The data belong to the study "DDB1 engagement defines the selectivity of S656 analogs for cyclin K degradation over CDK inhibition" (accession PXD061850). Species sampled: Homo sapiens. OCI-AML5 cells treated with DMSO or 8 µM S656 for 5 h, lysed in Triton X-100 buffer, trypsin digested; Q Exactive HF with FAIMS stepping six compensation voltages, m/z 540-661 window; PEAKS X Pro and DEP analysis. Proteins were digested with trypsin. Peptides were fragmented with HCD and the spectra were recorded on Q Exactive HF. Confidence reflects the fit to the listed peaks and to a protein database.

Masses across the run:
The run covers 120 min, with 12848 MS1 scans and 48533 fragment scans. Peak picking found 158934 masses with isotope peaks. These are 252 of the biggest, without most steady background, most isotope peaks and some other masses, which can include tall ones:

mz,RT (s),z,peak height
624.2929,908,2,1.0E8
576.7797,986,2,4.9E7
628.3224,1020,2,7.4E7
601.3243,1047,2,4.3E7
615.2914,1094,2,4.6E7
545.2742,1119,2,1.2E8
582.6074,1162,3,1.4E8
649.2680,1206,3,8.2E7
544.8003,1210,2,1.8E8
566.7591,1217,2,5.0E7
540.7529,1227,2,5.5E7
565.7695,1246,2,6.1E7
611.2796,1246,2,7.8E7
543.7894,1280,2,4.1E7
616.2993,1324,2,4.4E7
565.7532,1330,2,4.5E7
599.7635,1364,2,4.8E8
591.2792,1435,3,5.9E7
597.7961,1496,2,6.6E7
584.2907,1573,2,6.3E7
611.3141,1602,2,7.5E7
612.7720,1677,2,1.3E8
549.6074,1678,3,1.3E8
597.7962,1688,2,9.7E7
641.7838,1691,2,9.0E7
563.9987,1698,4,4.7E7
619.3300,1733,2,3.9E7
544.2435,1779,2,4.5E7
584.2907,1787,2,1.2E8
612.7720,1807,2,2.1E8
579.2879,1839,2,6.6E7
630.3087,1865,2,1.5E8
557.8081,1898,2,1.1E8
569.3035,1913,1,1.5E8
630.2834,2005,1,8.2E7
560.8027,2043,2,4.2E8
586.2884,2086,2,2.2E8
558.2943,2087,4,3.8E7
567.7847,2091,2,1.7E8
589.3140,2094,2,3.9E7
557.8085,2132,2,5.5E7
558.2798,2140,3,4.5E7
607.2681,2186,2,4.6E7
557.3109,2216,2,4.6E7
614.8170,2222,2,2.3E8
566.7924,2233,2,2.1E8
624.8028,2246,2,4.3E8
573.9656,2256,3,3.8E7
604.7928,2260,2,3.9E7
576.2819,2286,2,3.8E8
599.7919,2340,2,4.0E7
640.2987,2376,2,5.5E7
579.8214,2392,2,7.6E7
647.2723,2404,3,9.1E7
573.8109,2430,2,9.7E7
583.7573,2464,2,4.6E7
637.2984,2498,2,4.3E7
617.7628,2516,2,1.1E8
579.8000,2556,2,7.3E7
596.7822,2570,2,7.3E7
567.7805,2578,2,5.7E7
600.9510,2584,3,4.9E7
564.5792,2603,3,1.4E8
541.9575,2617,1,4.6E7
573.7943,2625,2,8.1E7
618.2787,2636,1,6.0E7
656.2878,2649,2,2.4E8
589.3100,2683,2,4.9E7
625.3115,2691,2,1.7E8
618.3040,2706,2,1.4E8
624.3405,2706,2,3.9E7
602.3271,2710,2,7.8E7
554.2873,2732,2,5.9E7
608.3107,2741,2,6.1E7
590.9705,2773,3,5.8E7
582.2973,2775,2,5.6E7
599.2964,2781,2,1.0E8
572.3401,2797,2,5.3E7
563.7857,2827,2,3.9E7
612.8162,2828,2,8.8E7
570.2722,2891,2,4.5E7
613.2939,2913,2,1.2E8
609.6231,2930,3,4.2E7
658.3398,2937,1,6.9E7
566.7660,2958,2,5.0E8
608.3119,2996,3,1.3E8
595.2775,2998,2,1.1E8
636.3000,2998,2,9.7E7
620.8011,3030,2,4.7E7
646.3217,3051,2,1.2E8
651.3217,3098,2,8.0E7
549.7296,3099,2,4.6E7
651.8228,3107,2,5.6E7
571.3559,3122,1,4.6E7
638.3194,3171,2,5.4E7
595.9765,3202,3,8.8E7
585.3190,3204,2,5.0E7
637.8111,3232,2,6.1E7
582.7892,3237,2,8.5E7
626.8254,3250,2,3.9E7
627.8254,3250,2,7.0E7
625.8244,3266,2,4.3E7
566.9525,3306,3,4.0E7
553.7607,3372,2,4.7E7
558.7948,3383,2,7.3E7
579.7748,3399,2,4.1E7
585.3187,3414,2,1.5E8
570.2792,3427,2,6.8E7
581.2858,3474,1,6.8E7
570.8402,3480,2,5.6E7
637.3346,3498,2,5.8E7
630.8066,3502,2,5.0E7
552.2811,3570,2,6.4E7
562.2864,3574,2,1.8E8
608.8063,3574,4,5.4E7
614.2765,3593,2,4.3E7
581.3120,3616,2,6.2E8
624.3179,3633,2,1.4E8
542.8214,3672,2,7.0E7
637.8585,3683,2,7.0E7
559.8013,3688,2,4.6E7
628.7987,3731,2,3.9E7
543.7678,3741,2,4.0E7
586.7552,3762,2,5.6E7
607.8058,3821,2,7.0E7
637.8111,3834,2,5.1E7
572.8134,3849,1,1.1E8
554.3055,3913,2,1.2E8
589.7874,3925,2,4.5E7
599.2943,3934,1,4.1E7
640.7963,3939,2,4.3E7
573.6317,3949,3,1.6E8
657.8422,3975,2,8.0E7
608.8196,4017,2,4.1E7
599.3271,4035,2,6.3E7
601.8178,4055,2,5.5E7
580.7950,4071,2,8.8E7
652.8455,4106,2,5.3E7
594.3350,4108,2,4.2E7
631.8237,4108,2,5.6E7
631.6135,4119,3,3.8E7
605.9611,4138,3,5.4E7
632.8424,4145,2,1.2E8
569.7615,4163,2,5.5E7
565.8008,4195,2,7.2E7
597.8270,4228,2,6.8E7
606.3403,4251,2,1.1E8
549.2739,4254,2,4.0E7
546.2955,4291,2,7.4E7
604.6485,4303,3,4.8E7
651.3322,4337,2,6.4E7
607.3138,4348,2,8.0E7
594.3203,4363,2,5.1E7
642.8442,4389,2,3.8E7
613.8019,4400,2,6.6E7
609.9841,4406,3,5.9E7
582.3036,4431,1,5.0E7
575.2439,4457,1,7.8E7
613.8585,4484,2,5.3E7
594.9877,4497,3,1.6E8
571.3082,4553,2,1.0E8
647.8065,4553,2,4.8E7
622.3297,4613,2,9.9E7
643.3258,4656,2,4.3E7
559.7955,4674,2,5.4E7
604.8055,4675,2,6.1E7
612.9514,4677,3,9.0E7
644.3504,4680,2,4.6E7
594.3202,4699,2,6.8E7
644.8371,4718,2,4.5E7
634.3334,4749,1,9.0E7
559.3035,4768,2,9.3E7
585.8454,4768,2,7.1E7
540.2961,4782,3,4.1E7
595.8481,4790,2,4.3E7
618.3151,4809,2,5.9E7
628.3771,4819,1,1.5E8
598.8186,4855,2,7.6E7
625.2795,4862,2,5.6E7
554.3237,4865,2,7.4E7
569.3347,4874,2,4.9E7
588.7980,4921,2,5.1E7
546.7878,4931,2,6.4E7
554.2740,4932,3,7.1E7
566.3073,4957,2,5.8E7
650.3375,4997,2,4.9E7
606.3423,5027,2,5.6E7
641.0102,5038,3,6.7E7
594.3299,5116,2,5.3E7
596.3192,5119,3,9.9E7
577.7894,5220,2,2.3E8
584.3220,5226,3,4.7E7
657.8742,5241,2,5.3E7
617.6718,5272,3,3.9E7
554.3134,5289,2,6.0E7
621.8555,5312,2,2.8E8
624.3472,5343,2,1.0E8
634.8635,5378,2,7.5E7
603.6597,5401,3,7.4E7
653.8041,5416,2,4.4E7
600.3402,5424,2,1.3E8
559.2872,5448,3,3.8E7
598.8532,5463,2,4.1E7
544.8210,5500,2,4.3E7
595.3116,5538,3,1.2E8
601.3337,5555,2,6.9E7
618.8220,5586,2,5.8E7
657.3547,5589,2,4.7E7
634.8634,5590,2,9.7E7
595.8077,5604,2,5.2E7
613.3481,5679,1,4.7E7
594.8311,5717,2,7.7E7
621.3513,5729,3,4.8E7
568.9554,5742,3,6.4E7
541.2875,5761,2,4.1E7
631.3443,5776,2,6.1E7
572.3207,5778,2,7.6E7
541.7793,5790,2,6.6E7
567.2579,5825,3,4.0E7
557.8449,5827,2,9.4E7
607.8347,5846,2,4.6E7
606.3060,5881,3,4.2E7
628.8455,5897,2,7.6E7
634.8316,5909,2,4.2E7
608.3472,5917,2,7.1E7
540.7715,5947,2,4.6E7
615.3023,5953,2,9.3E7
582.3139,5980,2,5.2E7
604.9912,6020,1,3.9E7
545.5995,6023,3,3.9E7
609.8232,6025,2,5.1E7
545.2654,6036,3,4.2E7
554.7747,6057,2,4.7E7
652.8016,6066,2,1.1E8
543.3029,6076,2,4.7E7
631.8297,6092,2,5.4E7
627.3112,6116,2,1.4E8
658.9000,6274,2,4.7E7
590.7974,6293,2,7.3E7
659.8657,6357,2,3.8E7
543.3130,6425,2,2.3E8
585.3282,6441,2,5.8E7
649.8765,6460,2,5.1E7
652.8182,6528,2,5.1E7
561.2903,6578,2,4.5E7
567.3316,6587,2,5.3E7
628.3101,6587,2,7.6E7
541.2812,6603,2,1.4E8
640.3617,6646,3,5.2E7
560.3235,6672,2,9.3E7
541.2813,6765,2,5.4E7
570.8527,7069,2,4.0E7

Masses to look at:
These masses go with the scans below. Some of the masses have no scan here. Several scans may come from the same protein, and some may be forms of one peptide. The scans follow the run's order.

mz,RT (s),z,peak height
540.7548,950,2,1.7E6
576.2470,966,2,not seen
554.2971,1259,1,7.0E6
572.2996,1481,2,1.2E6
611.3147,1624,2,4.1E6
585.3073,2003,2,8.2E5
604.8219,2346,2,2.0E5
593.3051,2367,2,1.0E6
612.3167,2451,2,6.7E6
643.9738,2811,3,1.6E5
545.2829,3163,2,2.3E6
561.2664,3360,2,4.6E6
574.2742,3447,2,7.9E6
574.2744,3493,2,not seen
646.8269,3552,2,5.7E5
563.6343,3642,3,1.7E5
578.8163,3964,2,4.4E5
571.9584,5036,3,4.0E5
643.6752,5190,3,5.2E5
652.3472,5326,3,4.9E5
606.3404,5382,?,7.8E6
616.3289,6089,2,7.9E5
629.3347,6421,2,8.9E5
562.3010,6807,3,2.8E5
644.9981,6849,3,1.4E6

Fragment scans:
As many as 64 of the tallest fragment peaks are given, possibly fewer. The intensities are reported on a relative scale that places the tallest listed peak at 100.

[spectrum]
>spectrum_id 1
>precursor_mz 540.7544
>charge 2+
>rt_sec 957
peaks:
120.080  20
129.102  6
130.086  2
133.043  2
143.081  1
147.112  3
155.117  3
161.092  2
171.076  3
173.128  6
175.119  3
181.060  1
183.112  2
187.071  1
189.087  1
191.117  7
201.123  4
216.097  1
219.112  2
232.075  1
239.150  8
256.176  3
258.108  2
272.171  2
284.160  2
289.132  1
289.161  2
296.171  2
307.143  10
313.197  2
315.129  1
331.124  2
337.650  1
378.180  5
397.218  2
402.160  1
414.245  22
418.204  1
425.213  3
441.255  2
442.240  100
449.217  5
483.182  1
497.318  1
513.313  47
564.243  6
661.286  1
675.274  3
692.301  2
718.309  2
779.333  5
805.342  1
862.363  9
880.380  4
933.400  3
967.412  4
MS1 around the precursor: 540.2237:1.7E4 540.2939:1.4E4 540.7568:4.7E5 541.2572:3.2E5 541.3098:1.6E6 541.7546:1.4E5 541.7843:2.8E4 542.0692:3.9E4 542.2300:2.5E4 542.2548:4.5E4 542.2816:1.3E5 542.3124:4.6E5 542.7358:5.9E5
Candidate: LSTSQDAAC(+57.02)K (confident)
Source protein: Serine/threonine-protein phosphatase 6 regulatory subunit 3 (PPP6R3, Q5H9R7)
Fragment ions: y1-H2O 129.102; y1-NH3 130.086; imm. C(cam) 133.043; y1 147.112; a2 173.128; b2-H2O 183.112; b2 201.123; DAA internal 258.108; b3-H2O 284.160; y2-H2O 289.132; y2 307.143; QDA internal 315.129; SQD internal 331.124; y6-H2O 2+ 337.650; y3 378.180; SQDA internal 402.160; y4 449.217; y5 564.243; y6-NH3 675.274; y6 692.301; y7 779.333; y8-H2O 862.363; y8 880.380; y9 967.412

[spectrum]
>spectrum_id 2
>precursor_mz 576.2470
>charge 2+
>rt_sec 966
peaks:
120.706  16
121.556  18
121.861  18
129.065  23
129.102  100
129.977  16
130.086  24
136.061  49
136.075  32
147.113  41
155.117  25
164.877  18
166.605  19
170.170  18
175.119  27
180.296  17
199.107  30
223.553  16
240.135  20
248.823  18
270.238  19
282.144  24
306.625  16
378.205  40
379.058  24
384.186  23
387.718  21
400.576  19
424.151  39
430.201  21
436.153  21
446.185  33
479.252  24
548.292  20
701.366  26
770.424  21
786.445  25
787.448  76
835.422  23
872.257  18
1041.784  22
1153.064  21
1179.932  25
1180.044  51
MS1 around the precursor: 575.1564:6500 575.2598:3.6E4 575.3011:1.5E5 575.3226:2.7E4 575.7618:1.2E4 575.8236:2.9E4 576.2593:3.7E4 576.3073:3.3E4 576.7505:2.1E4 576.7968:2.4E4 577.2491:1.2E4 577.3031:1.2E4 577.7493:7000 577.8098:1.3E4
Candidate: none found

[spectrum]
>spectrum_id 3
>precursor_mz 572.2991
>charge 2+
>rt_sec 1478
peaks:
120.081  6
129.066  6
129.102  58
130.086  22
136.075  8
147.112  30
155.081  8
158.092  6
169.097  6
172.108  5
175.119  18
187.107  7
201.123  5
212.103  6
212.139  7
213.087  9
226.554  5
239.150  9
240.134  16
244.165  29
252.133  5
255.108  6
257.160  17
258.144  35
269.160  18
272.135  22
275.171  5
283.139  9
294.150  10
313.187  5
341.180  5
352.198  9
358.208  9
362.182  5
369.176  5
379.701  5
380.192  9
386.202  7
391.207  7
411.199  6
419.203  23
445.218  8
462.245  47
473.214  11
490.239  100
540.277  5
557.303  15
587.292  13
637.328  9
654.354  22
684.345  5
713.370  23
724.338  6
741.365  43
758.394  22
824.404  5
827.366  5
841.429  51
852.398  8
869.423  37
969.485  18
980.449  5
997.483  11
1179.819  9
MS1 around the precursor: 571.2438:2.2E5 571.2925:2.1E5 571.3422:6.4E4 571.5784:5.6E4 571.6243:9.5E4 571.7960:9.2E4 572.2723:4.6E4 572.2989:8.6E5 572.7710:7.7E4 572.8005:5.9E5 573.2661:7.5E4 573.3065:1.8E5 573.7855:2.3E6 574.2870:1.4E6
Candidate: RDFAPPGQQK (confident)
Source protein: Voltage-gated monoatomic cation channel TMEM109 (TMEM109, Q9BVC6)
Fragment ions: imm. F 120.081; y1-H2O 129.102; y1-NH3 130.086; y1 147.112; PG internal 155.081; AP internal 169.097; PPG internal 252.133; b2-NH3 255.108; y2-H2O 257.160; y2-NH3 258.144; b2 272.135; y2 275.171; PGQ internal 283.139; b5 2+ 294.150; b7-H2O 2+ 362.182; PPGQ internal 380.192; y3-NH3 386.202; a3 391.207; PGQQ internal 411.199; b3 419.203; a4 462.245; b4-NH3 473.214; b4 490.239; y5-NH3 540.277; y5 557.303; b5 587.292; y6-NH3 637.328; y6 654.354; b6 684.345; a7 713.370; b7-NH3 724.338; b7 741.365; a8 841.429; b8-NH3 852.398; b8 869.423; y9-H2O 969.485; b9-NH3 980.449; b9 997.483

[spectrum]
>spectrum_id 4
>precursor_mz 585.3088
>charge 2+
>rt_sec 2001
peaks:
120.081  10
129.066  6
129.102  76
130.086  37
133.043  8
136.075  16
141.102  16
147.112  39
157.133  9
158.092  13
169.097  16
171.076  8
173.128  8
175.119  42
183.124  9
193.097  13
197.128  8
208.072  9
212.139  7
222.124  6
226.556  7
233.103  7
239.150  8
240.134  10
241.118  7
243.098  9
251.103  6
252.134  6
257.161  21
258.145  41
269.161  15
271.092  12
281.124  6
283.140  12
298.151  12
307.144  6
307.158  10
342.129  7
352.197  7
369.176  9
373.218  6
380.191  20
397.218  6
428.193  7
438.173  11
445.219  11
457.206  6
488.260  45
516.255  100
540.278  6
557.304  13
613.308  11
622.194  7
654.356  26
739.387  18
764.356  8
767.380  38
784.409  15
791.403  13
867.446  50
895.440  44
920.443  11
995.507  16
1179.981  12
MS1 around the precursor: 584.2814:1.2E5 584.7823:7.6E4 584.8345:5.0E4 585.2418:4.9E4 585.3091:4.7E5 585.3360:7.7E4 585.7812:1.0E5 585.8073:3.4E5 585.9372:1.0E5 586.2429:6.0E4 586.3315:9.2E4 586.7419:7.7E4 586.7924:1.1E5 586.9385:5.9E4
Compared with scan 3, the neutral mass is about 26.02 Da heavier. Recurring here: that scan's y1, y5 and y6. Moved by the same mass, divided by the ion's charge: scan 3's b2 to 298.151, b3 to 445.219, b4 to 516.255, b5 to 613.308, b5 2+ to 307.158.
Candidate: (+26.02)-RDFAPPGQQK (fairly confident)
Source protein: Voltage-gated monoatomic cation channel TMEM109 (TMEM109, Q9BVC6)
Fragment ions: imm. F 120.081; y1-H2O 129.102; y1-NH3 130.086; y1 147.112; b1 183.124; PPG internal 252.134; y2-H2O 257.161; y2-NH3 258.145; b2-NH3 281.124; PGQ internal 283.140; b2 298.151; b5 2+ 307.158; PPGQ internal 380.191; b3-NH3 428.193; b3 445.219; a4 488.260; b4 516.255; y5-NH3 540.278; y5 557.304; b5 613.308; y6 654.356; a7 739.387; b7 767.380; a8 867.446; b8 895.440

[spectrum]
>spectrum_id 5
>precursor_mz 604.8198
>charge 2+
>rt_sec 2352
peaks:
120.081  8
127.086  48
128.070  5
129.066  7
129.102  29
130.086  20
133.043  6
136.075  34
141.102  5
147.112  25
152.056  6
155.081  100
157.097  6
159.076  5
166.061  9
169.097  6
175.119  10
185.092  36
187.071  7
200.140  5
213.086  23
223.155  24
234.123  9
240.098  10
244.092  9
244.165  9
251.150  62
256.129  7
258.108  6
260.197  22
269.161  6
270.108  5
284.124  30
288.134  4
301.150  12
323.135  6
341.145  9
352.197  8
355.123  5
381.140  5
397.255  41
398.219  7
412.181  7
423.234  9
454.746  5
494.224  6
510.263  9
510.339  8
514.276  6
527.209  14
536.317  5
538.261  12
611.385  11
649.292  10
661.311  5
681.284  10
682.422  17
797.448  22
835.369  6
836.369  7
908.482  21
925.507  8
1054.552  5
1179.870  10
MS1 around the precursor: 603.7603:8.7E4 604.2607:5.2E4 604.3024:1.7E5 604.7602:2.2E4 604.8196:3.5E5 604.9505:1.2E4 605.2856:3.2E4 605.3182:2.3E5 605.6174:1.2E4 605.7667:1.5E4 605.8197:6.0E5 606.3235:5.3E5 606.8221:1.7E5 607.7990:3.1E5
Candidate: (+26.02)-AGEQDATIHLK (fairly confident)
Source protein: Neural cell adhesion molecule 1 (NCAM1, P13591)
Fragment ions: a2 127.086; y1-H2O 129.102; y1-NH3 130.086; y1 147.112; b2 155.081; GE-CO internal 159.076; GE internal 187.071; IH-CO internal 223.155; EQ-H2O internal 240.098; QD internal 244.092; IH internal 251.150; a3 256.129; EQ internal 258.108; y2 260.197; b3 284.124; TIH internal 352.197; y3 397.255; b4 412.181; ATIH internal 423.234; y8-NH3 2+ 454.746; y4 510.339; b5 527.209; y5 611.385; b7-H2O 681.284; y6 682.422; y7 797.448; y8-NH3 908.482; y8 925.507; y9 1054.552

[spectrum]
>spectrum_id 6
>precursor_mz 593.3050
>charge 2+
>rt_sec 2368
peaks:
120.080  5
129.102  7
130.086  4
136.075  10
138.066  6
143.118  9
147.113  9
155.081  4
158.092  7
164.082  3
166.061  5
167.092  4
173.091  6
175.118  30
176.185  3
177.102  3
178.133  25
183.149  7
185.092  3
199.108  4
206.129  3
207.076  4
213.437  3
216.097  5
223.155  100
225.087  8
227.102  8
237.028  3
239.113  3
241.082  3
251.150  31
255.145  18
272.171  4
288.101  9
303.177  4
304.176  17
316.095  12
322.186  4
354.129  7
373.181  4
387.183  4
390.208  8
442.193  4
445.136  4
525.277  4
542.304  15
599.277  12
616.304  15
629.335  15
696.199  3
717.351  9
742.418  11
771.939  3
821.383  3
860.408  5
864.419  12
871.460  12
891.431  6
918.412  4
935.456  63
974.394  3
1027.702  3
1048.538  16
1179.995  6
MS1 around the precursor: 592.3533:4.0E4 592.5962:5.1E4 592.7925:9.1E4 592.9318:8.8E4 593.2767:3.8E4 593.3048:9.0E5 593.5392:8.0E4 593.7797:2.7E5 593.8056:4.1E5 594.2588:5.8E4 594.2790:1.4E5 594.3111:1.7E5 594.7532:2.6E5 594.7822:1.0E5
Candidate: HIAFTPESQR (confident)
Source protein: Serine/threonine-protein phosphatase 6 regulatory subunit 3 (PPP6R3, Q5H9R7)
Fragment ions: imm. F 120.080; y1-NH3 158.092; y1 175.118; TP internal 199.108; SQ internal 216.097; a2 223.155; PE internal 227.102; b2 251.150; y2 303.177; b3-H2O 304.176; b3 322.186; y3-NH3 373.181; y3 390.208; PESQ internal 442.193; y5-NH3 599.277; y5 616.304; y6 717.351; y7 864.419; y8 935.456; y9 1048.538

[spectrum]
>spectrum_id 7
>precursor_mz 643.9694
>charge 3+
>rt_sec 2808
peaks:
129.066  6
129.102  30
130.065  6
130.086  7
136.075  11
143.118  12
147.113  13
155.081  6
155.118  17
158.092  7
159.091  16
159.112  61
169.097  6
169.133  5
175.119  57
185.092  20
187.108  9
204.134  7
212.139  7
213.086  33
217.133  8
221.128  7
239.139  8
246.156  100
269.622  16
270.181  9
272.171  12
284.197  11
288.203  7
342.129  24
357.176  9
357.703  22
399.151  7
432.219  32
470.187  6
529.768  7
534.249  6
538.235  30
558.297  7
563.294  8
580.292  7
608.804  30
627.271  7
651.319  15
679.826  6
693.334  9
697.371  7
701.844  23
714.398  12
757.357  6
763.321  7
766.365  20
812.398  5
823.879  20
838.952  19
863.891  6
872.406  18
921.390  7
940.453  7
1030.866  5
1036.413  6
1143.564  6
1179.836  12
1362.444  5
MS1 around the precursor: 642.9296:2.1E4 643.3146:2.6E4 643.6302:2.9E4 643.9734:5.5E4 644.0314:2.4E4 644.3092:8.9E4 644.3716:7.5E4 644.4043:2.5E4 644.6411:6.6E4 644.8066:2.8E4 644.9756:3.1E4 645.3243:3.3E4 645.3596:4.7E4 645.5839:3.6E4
Candidate: SVPDEWGTTQDGQTRPR (fairly confident)
Source protein: SEC23-interacting protein (SEC23IP, Q9Y6Y8)
Fragment ions: y1-NH3 158.092; imm. W 159.091; a2 159.112; b2-H2O 169.097; y1 175.119; b2 187.108; y2 272.171; PDE internal 342.129; y6 2+ 357.703; y9 2+ 529.768; y10 2+ 580.292; y11 2+ 608.804; y12-NH3 2+ 693.334; y6-NH3 697.371; y12 2+ 701.844; y6 714.398; y13-H2O 2+ 757.357; y13 2+ 766.365; y7-NH3 812.398; y14 2+ 823.879; y15-NH3 2+ 863.891; y15 2+ 872.406; y8-NH3 940.453

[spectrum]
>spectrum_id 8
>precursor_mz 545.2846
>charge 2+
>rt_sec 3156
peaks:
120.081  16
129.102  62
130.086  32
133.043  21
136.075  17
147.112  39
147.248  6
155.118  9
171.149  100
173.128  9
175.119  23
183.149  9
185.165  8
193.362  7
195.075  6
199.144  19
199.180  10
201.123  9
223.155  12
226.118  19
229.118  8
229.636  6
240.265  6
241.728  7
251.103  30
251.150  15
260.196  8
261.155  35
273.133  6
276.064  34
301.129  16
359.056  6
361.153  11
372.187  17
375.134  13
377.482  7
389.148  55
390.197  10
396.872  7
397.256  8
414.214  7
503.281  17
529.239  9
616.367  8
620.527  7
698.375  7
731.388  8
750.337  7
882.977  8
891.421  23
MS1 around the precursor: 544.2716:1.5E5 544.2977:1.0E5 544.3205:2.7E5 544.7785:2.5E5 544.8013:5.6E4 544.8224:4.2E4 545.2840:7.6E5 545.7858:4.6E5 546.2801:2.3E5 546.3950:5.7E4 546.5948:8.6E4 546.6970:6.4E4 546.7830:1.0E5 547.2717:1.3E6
Candidate: VVC(+57.02)DLIENK (confident)
Source protein: Unconventional myosin-If (MYO1F, O00160)
Fragment ions: y1-H2O 129.102; y1-NH3 130.086; imm. C(cam) 133.043; y1 147.112; a2 171.149; b2 199.144; y2 261.155; y3-H2O 372.187; VC(+57.02)D internal 375.134; C(+57.02)DL internal 389.148; y3 390.197; y4 503.281; y5 616.367; y6 731.388; y7 891.421

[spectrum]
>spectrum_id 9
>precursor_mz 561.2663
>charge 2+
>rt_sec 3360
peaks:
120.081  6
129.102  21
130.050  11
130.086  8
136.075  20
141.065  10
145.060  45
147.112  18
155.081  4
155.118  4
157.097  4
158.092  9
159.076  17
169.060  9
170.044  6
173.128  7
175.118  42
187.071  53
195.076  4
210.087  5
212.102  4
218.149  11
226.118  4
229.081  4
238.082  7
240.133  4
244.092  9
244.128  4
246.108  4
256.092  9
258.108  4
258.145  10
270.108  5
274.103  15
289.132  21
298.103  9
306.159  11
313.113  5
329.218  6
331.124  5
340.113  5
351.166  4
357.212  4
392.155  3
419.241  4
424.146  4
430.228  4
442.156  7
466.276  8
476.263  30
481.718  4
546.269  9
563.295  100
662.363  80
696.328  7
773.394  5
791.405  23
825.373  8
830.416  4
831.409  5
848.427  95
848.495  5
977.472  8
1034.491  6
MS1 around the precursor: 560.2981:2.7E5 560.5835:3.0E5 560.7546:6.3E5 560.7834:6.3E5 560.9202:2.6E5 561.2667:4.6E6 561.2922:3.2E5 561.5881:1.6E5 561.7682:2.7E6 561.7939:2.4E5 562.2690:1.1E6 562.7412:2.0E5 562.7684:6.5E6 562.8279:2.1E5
Candidate: SGEGEVSGLMR (confident)
Source protein: Transcription intermediary factor 1-beta (TRIM28, Q13263)
Fragment ions: b2 145.060; y1-NH3 158.092; GE-CO internal 159.076; GE-H2O internal 169.060; y1 175.118; GE internal 187.071; VSG-H2O internal 226.118; SGL-H2O internal 240.133; GEG internal 244.092; VSG internal 244.128; a3 246.108; b3-H2O 256.092; SGL internal 258.145; b3 274.103; y2-NH3 289.132; y2 306.159; b4-H2O 313.113; b4 331.124; VSGL internal 357.212; y3 419.241; b5-H2O 442.156; y4 476.263; y5-NH3 546.269; y5 563.295; y6 662.363; y7-H2O 773.394; y7 791.405; y8-H2O 830.416; y8 848.427; y9 977.472; y10 1034.491

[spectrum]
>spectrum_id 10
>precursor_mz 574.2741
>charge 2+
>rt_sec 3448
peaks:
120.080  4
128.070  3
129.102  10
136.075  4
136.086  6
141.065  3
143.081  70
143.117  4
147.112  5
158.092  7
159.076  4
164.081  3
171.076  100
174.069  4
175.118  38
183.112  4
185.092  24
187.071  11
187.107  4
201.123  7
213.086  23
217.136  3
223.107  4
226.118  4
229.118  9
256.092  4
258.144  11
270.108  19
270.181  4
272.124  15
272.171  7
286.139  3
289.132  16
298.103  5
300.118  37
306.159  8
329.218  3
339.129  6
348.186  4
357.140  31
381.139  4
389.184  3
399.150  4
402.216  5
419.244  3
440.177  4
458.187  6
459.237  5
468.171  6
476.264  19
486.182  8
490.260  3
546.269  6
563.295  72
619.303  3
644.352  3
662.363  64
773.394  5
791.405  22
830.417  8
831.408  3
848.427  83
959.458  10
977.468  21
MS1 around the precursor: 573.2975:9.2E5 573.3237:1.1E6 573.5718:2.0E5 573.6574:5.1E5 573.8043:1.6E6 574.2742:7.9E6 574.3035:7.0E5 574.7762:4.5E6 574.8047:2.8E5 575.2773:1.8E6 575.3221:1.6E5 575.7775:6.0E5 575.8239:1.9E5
Relative to scan 9, the neutral mass is about 26.02 Da heavier. The peaks in common include that scan's y2, y3, y4, y5, y6, y7, y8 and y9. Shifted by that mass: that scan's b2 to 171.076, b3 to 300.118, b4 to 357.140.
Candidate: (+26.02)-SGEGEVSGLMR (fairly confident)
Source protein: Transcription intermediary factor 1-beta (TRIM28, Q13263)
Fragment ions: a2 143.081; y1-NH3 158.092; GE-CO internal 159.076; b2 171.076; y1 175.118; GE internal 187.071; VS internal 187.107; EV-CO internal 201.123; EV internal 229.118; SGL internal 258.144; a3 272.124; GEV internal 286.139; y2-NH3 289.132; b3 300.118; y2 306.159; b4-H2O 339.129; b4 357.140; SGLM internal 389.184; y3-NH3 402.216; y3 419.244; a5 458.187; y4-NH3 459.237; b5-H2O 468.171; y4 476.264; b5 486.182; y5-NH3 546.269; y5 563.295; y6-H2O 644.352; y6 662.363; y7-H2O 773.394; y7 791.405; y8-H2O 830.417; y8-NH3 831.408; y8 848.427; y9-H2O 959.458; y9 977.468

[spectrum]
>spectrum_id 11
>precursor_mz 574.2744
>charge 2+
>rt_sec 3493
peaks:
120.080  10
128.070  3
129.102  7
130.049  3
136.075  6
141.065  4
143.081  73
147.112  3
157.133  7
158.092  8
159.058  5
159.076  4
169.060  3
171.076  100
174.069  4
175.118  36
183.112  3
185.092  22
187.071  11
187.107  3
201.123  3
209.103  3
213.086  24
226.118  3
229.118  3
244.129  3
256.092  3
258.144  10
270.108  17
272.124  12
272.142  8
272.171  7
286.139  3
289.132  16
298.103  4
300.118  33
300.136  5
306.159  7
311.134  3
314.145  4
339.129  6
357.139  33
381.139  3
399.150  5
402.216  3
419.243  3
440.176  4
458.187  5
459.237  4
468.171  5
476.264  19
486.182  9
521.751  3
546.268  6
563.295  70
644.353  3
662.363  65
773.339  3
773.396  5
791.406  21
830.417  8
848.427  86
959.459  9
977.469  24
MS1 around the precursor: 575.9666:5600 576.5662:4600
The same precursor as scan 10. Recurring here: scan 10's y2, y3, y4, y5, y6, y7, y8 and y9.
Candidate: (+26.02)-SGEGEVSGLMR (fairly confident)
Source protein: Transcription intermediary factor 1-beta (TRIM28, Q13263)
Fragment ions: a2 143.081; y1-NH3 158.092; GE-CO internal 159.076; GE-H2O internal 169.060; b2 171.076; y1 175.118; GE internal 187.071; VS internal 187.107; EV-CO internal 201.123; VSG-H2O internal 226.118; EV internal 229.118; VSG internal 244.129; SGL internal 258.144; a3 272.124; GEV internal 286.139; y2-NH3 289.132; b3 300.118; y2 306.159; b4-H2O 339.129; b4 357.139; y3-NH3 402.216; y3 419.243; a5 458.187; y4-NH3 459.237; b5-H2O 468.171; y4 476.264; b5 486.182; y5-NH3 546.268; y5 563.295; y6-H2O 644.353; y6 662.363; y7-H2O 773.396; y7 791.406; y8-H2O 830.417; y8 848.427; y9-H2O 959.459; y9 977.469

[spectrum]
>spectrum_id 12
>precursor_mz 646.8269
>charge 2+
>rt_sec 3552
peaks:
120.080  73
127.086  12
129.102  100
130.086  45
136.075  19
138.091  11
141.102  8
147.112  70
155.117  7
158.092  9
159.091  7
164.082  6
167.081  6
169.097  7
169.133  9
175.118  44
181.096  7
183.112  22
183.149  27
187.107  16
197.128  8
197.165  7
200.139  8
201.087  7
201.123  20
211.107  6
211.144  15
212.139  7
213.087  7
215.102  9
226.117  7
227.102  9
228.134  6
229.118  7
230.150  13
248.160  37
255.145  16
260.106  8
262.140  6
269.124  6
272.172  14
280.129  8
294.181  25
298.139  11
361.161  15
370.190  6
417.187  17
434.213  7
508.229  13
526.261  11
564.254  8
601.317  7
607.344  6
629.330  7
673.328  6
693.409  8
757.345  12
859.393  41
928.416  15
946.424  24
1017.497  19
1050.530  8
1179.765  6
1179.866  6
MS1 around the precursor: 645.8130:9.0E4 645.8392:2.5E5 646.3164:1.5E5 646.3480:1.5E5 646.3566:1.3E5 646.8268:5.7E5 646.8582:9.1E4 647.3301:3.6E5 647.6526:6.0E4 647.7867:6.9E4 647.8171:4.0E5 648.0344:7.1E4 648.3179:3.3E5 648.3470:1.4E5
Candidate: not identified

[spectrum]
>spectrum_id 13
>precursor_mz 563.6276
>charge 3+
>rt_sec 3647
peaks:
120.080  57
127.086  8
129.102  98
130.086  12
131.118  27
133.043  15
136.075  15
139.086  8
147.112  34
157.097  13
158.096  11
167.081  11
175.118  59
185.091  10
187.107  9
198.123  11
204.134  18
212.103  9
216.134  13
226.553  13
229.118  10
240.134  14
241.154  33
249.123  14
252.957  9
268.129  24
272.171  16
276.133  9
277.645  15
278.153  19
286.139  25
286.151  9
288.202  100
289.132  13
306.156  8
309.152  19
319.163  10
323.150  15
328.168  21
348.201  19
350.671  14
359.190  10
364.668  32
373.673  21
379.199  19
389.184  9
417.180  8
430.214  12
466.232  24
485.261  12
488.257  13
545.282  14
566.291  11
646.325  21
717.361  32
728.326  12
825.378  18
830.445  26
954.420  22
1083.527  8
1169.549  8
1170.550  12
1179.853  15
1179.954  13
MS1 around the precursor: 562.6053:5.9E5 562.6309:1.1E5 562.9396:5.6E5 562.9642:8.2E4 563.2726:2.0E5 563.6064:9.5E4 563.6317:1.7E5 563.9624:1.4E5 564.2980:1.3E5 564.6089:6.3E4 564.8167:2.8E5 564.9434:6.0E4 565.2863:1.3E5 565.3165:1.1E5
Candidate: (+26.02)-HALHC(+57.02)TILASAGQQR (fairly confident)
Source protein: COP9 signalosome complex subunit 4 (COPS4, Q9BT78)
Fragment ions: imm. C(cam) 133.043; y1 175.118; y2-NH3 286.151; b5 2+ 323.150; b3 348.201; y7-NH3 2+ 350.671; b6-H2O 2+ 364.668; b6 2+ 373.673; b7 2+ 430.214; b4 485.261; y4 488.257; y6 646.325; y7 717.361; b6-H2O 728.326; y8 830.445

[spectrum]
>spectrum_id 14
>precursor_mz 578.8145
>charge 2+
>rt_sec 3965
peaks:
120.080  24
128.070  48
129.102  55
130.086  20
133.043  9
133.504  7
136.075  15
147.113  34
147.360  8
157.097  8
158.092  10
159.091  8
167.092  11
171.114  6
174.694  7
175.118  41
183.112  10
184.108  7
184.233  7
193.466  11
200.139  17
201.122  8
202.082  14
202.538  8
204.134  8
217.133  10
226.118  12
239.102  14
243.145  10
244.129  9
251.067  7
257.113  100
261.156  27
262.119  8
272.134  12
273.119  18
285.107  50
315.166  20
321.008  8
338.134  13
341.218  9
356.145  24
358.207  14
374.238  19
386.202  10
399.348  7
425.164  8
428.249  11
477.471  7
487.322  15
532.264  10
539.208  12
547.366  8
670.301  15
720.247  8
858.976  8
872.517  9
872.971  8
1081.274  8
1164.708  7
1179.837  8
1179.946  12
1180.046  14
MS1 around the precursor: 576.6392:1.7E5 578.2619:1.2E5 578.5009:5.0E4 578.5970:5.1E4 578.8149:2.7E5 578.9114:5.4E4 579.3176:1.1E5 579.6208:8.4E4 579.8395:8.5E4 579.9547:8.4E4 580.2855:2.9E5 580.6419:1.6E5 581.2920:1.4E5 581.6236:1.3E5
Candidate: (+26.02)-EEASNILLNK (fairly confident)
Source protein: Unconventional myosin-If (MYO1F, O00160)
Fragment ions: a1 128.070; y1-H2O 129.102; y1-NH3 130.086; y1 147.113; SN internal 202.082; y2-H2O 243.145; y2-NH3 244.129; a2 257.113; y2 261.156; ASN internal 273.119; b2 285.107; SNI internal 315.166; b3-H2O 338.134; NIL internal 341.218; b3 356.145; y3 374.238; ASNI internal 386.202; b4-H2O 425.164; y8-NH3 2+ 428.249; y4 487.322; b5-H2O 539.208; b6 670.301; y8 872.517

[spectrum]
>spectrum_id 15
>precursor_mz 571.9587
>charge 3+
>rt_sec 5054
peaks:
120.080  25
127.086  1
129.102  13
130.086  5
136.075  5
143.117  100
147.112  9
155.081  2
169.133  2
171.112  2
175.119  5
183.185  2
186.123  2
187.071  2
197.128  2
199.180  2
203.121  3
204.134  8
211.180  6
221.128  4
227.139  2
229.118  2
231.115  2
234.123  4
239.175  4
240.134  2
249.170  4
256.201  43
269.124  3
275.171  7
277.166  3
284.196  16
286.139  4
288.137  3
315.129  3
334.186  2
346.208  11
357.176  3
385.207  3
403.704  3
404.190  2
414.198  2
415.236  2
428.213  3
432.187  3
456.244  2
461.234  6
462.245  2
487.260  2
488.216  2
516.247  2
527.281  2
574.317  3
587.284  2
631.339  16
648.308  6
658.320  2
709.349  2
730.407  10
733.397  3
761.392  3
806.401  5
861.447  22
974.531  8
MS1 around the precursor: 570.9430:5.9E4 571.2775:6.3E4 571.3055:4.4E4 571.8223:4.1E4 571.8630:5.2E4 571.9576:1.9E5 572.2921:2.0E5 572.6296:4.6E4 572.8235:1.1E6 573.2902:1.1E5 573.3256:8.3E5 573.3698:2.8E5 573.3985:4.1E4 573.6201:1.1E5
Candidate: (+26.02)-LHGQEGLFPGNYVEK (leaning)
Source protein: Unconventional myosin-If (MYO1F, O00160), if the peptide is right
Fragment ions: imm. F 120.080; y1-H2O 129.102; y1-NH3 130.086; imm. Y 136.075; y1 147.112; a2 249.170; b2 277.166; b3 334.186; y7 2+ 403.704; b4 462.245; b6 648.308; y6 709.349; a7 733.397; b7 761.392; y7 806.401

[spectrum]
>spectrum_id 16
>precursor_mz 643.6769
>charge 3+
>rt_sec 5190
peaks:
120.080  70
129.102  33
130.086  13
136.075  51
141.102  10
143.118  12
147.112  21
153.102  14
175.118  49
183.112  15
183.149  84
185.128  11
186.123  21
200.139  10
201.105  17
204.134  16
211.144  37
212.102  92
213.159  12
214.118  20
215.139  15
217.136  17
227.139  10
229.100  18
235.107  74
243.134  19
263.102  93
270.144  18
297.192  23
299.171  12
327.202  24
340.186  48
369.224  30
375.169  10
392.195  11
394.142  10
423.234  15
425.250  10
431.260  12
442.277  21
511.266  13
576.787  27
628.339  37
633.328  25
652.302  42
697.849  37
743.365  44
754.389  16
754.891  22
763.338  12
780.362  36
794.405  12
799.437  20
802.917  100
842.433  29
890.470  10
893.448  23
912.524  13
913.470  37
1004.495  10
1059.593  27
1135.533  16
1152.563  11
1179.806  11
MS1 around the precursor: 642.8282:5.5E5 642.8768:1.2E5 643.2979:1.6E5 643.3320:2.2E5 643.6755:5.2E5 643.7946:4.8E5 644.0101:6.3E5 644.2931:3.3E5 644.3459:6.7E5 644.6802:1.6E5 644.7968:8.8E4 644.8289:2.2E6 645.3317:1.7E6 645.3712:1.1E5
Candidate: GGPLPLEIMSGGGTHRPPR (confident)
Source protein: Unconventional myosin-If (MYO1F, O00160)
Fragment ions: y1 175.118; b3 212.102; PLE internal 340.186; y3 369.224; y10 2+ 511.266; y11 2+ 576.787; y12 2+ 633.328; y13 2+ 697.849; y14 2+ 754.389; y14 2+ 13C 754.891; y15-NH3 2+ 794.405; y15 2+ 802.917; b9-H2O 890.470; y10-NH3 1004.495; y11-NH3 1135.533; y11 1152.563
Probably mixed in: DFMIQGGDFTR, 2+, precursor 643.80. Ions: b2 263.102; b3 394.142; y3 423.234; y6 652.302; y7 780.362; y8 893.448

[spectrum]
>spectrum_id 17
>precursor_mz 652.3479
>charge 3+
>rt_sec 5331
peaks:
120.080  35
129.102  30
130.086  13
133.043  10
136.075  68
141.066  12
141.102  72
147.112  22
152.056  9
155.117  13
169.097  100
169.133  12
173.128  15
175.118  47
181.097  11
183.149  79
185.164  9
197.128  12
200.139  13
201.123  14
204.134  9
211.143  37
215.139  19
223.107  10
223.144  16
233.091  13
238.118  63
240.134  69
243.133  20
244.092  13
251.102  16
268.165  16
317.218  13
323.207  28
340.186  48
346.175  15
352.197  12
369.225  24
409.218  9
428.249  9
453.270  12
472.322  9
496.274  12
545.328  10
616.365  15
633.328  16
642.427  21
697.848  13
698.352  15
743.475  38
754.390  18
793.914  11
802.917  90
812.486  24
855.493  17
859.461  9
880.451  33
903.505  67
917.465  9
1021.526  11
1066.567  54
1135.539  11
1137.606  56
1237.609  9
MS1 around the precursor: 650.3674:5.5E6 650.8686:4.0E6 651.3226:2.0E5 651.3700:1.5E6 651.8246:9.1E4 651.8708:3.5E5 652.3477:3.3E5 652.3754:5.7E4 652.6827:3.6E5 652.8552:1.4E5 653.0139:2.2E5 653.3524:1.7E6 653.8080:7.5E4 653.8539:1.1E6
Compared with scan 16, the neutral mass is about 26.01 Da heavier. Shared peaks include scan 16's y1, y3, y12 2+, y13 2+, y14 2+ and y15 2+. Shifted by that mass: that scan's b3 to 238.118.
Candidate: (+26.02)-GGPLPLEIMSGGGTHRPPR (fairly confident)
Source protein: Unconventional myosin-If (MYO1F, O00160)
Fragment ions: b2 141.066; y1 175.118; b3 238.118; GPL internal 268.165; PLE internal 340.186; y3-NH3 352.197; y3 369.225; LPLE internal 453.270; y12 2+ 633.328; y13 2+ 697.848; y13 2+ 13C 698.352; y14 2+ 754.390; b16 2+ 793.914; y15 2+ 802.917; y16 2+ 859.461; y9-NH3 917.465; b10 1021.526; y11-NH3 1135.539

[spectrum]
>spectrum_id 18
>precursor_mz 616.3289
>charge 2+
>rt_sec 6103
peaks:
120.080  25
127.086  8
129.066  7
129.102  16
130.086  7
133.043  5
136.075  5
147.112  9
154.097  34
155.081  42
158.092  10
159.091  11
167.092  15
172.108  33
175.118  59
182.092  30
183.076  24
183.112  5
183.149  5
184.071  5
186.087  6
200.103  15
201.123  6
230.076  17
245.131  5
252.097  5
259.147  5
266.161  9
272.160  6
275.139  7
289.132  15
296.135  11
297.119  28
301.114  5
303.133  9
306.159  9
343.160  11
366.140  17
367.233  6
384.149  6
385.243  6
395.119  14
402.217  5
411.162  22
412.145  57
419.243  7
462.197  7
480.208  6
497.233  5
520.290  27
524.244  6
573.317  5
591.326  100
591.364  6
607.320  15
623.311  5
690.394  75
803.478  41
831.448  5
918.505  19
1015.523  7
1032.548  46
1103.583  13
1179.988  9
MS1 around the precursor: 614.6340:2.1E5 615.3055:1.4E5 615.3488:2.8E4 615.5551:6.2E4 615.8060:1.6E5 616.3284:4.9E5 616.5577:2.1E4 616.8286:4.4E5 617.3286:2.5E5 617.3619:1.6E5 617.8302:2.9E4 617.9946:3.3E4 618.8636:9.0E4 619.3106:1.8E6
Candidate: QANDLVATLMR (confident)
Source protein: Unconventional myosin-If (MYO1F, O00160)
Fragment ions: y1-NH3 158.092; a2 172.108; y1 175.118; b2-H2O 182.092; b2-NH3 183.076; AN internal 186.087; b2 200.103; ND internal 230.076; LM internal 245.131; VAT internal 272.160; y2-NH3 289.132; b3-H2O 296.135; b3-NH3 297.119; AND internal 301.114; y2 306.159; NDL internal 343.160; LVAT internal 385.243; y3-NH3 402.217; b4-H2O 411.162; b4-NH3 412.145; y3 419.243; y4 520.290; b5-H2O 524.244; y5-H2O 573.317; y5 591.326; precursor-H2O 2+ 607.320; b6-H2O 623.311; y6 690.394; y7 803.478; y8 918.505; y9-NH3 1015.523; y9 1032.548; y10 1103.583

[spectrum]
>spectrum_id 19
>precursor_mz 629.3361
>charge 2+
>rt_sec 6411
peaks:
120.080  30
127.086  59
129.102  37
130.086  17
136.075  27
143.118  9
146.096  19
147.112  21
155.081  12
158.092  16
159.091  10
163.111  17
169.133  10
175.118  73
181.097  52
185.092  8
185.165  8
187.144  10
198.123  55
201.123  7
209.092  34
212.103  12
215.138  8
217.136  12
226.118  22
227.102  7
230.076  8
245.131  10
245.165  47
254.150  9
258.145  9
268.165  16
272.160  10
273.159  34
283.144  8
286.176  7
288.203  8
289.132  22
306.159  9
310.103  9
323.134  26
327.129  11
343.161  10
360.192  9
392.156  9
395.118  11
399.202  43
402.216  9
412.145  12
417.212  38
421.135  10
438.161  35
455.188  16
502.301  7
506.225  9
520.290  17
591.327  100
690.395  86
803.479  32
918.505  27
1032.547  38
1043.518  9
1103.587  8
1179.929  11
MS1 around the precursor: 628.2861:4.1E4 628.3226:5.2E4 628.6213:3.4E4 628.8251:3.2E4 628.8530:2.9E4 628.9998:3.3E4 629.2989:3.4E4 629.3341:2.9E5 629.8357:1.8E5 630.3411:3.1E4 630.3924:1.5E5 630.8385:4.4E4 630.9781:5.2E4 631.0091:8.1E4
Compared with scan 18, this peptide measures about 26.01 Da heavier. Recurring here: that scan's y2, y4, y5, y6, y7, y8, y9 and y10. Shifted by that mass: that scan's b2 to 226.118.
Candidate: (+26.02)-QANDLVATLMR (fairly confident)
Source protein: Unconventional myosin-If (MYO1F, O00160)
Fragment ions: a1 127.086; b1 155.081; y1-NH3 158.092; y1 175.118; TL-CO internal 187.144; a2 198.123; b2-NH3 209.092; TL internal 215.138; LM-CO internal 217.136; b2 226.118; ND internal 230.076; LM internal 245.131; VAT-H2O internal 254.150; ATL-H2O internal 268.165; VAT internal 272.160; ATL internal 286.176; y2-NH3 289.132; y2 306.159; b3-NH3 323.134; NDL internal 343.161; y3-NH3 402.216; ATLM internal 417.212; b4-NH3 438.161; b4 455.188; y4 520.290; y5 591.327; y6 690.395; y7 803.479; y8 918.505; y9 1032.547; y10 1103.587

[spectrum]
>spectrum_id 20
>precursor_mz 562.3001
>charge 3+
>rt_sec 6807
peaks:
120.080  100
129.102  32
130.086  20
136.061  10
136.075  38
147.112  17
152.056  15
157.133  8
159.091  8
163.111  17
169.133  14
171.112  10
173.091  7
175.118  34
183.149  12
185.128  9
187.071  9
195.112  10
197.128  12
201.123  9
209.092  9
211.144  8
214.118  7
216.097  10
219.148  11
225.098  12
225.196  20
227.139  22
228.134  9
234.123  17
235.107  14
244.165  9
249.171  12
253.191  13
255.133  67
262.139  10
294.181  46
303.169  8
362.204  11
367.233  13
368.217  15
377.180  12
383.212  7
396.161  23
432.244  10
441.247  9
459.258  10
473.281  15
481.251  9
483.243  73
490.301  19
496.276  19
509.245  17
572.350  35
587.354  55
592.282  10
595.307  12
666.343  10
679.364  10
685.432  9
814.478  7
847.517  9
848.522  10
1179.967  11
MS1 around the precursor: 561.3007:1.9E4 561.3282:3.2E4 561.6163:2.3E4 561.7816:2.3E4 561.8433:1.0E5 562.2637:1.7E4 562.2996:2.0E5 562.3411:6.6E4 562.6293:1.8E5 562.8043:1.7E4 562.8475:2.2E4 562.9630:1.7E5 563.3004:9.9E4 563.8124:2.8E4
Candidate: (+26.02)-LDLDLTADSQPPVFK (fairly confident)
Source protein: Transcription intermediary factor 1-beta (TRIM28, Q13263)
Fragment ions: imm. F 120.080; y1-H2O 129.102; y1-NH3 130.086; y1 147.112; TA internal 173.091; AD internal 187.071; PP internal 195.112; y3 2+ 197.128; SQ internal 216.097; a2 227.139; b2 255.133; y2 294.181; b3 368.217; PPVF internal 441.247; b4 483.243; y4 490.301; y5 587.354; b6-H2O 679.364

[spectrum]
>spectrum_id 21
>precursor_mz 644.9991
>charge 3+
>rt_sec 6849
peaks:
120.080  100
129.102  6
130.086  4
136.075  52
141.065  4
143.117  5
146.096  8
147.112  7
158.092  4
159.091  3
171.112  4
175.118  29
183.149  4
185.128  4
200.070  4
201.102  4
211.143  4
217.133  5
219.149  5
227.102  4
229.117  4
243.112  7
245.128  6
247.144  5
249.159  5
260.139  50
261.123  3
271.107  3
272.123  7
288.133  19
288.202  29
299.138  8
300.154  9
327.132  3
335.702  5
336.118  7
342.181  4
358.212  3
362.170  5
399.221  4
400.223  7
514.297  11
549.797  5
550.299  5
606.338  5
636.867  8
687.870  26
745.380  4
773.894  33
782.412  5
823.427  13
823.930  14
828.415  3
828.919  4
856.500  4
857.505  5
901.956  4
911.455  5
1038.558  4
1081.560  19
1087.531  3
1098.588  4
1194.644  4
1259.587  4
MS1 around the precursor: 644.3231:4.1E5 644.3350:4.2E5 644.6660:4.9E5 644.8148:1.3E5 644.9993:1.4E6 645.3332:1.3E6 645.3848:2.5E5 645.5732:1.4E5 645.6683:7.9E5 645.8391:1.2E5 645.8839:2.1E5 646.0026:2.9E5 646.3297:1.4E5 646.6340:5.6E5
Candidate: (+26.02)-NFVGDYLGLEERPELR (fairly confident)
Source protein: Unconventional myosin-If (MYO1F, O00160)
Fragment ions: imm. F 120.080; imm. Y 136.075; b1 141.065; LG-CO internal 143.117; y1-NH3 158.092; LG internal 171.112; y1 175.118; FV-CO internal 219.149; PE internal 227.102; FV internal 247.144; a2 260.139; b2-NH3 271.107; VGD internal 272.123; b2 288.133; y2 288.202; GLE internal 300.154; y5 2+ 335.702; GDY internal 336.118; y6 2+ 400.223; y4 514.297; y9 2+ 549.797; y9 2+ 13C 550.299; y10 2+ 606.338; y11 2+ 687.870; y12 2+ 745.380; y13 2+ 773.894; y6-NH3 782.412; y14 2+ 823.427; y14 2+ 13C 823.930; y7-NH3 911.455; y9-NH3 1081.560; y9 1098.588; y10-NH3 1194.644

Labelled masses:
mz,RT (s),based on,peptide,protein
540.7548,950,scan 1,LSTSQDAAC(+57.02)K,PPP6R3
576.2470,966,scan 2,unassigned,-
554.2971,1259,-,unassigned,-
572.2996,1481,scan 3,RDFAPPGQQK,TMEM109
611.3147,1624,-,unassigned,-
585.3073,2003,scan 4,(+26.02)-RDFAPPGQQK,TMEM109
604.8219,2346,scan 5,(+26.02)-AGEQDATIHLK,NCAM1
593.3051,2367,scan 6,HIAFTPESQR,PPP6R3
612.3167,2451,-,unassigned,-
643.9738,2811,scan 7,SVPDEWGTTQDGQTRPR,SEC23IP
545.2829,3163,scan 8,VVC(+57.02)DLIENK,MYO1F
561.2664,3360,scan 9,SGEGEVSGLMR,TRIM28
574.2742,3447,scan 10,(+26.02)-SGEGEVSGLMR,TRIM28
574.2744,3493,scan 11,(+26.02)-SGEGEVSGLMR,TRIM28
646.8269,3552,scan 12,unassigned,-
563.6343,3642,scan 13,(+26.02)-HALHC(+57.02)TILASAGQQR,COPS4
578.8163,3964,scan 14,(+26.02)-EEASNILLNK,MYO1F
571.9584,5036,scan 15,(+26.02)-LHGQEGLFPGNYVEK (uncertain),"MYO1F, if the peptide is right"
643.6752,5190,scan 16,GGPLPLEIMSGGGTHRPPR,MYO1F
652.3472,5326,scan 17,(+26.02)-GGPLPLEIMSGGGTHRPPR,MYO1F
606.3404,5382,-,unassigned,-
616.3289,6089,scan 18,QANDLVATLMR,MYO1F
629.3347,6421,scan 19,(+26.02)-QANDLVATLMR,MYO1F
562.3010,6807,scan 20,(+26.02)-LDLDLTADSQPPVFK,TRIM28
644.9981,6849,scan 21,(+26.02)-NFVGDYLGLEERPELR,MYO1F

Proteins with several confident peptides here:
- Scans 1 and 6: 2 peptides of Serine/threonine-protein phosphatase 6 regulatory subunit 3 (PPP6R3, Q5H9R7). These scans cover residues 627-636 and 822-831 of its 873 residues.
- Scans 8, 14, 16, 17, 18, 19 and 21: 5 peptides of Unconventional myosin-If (MYO1F, O00160). These scans cover residues 443-451, 566-576, 718-727, 738-753 and 964-982 of its 1098 residues. Scan 15 may belong here too.
- Scans 9, 10, 11 and 20: 2 peptides of Transcription intermediary factor 1-beta (TRIM28, Q13263). These scans cover residues 473-483 and 493-507 of its 835 residues.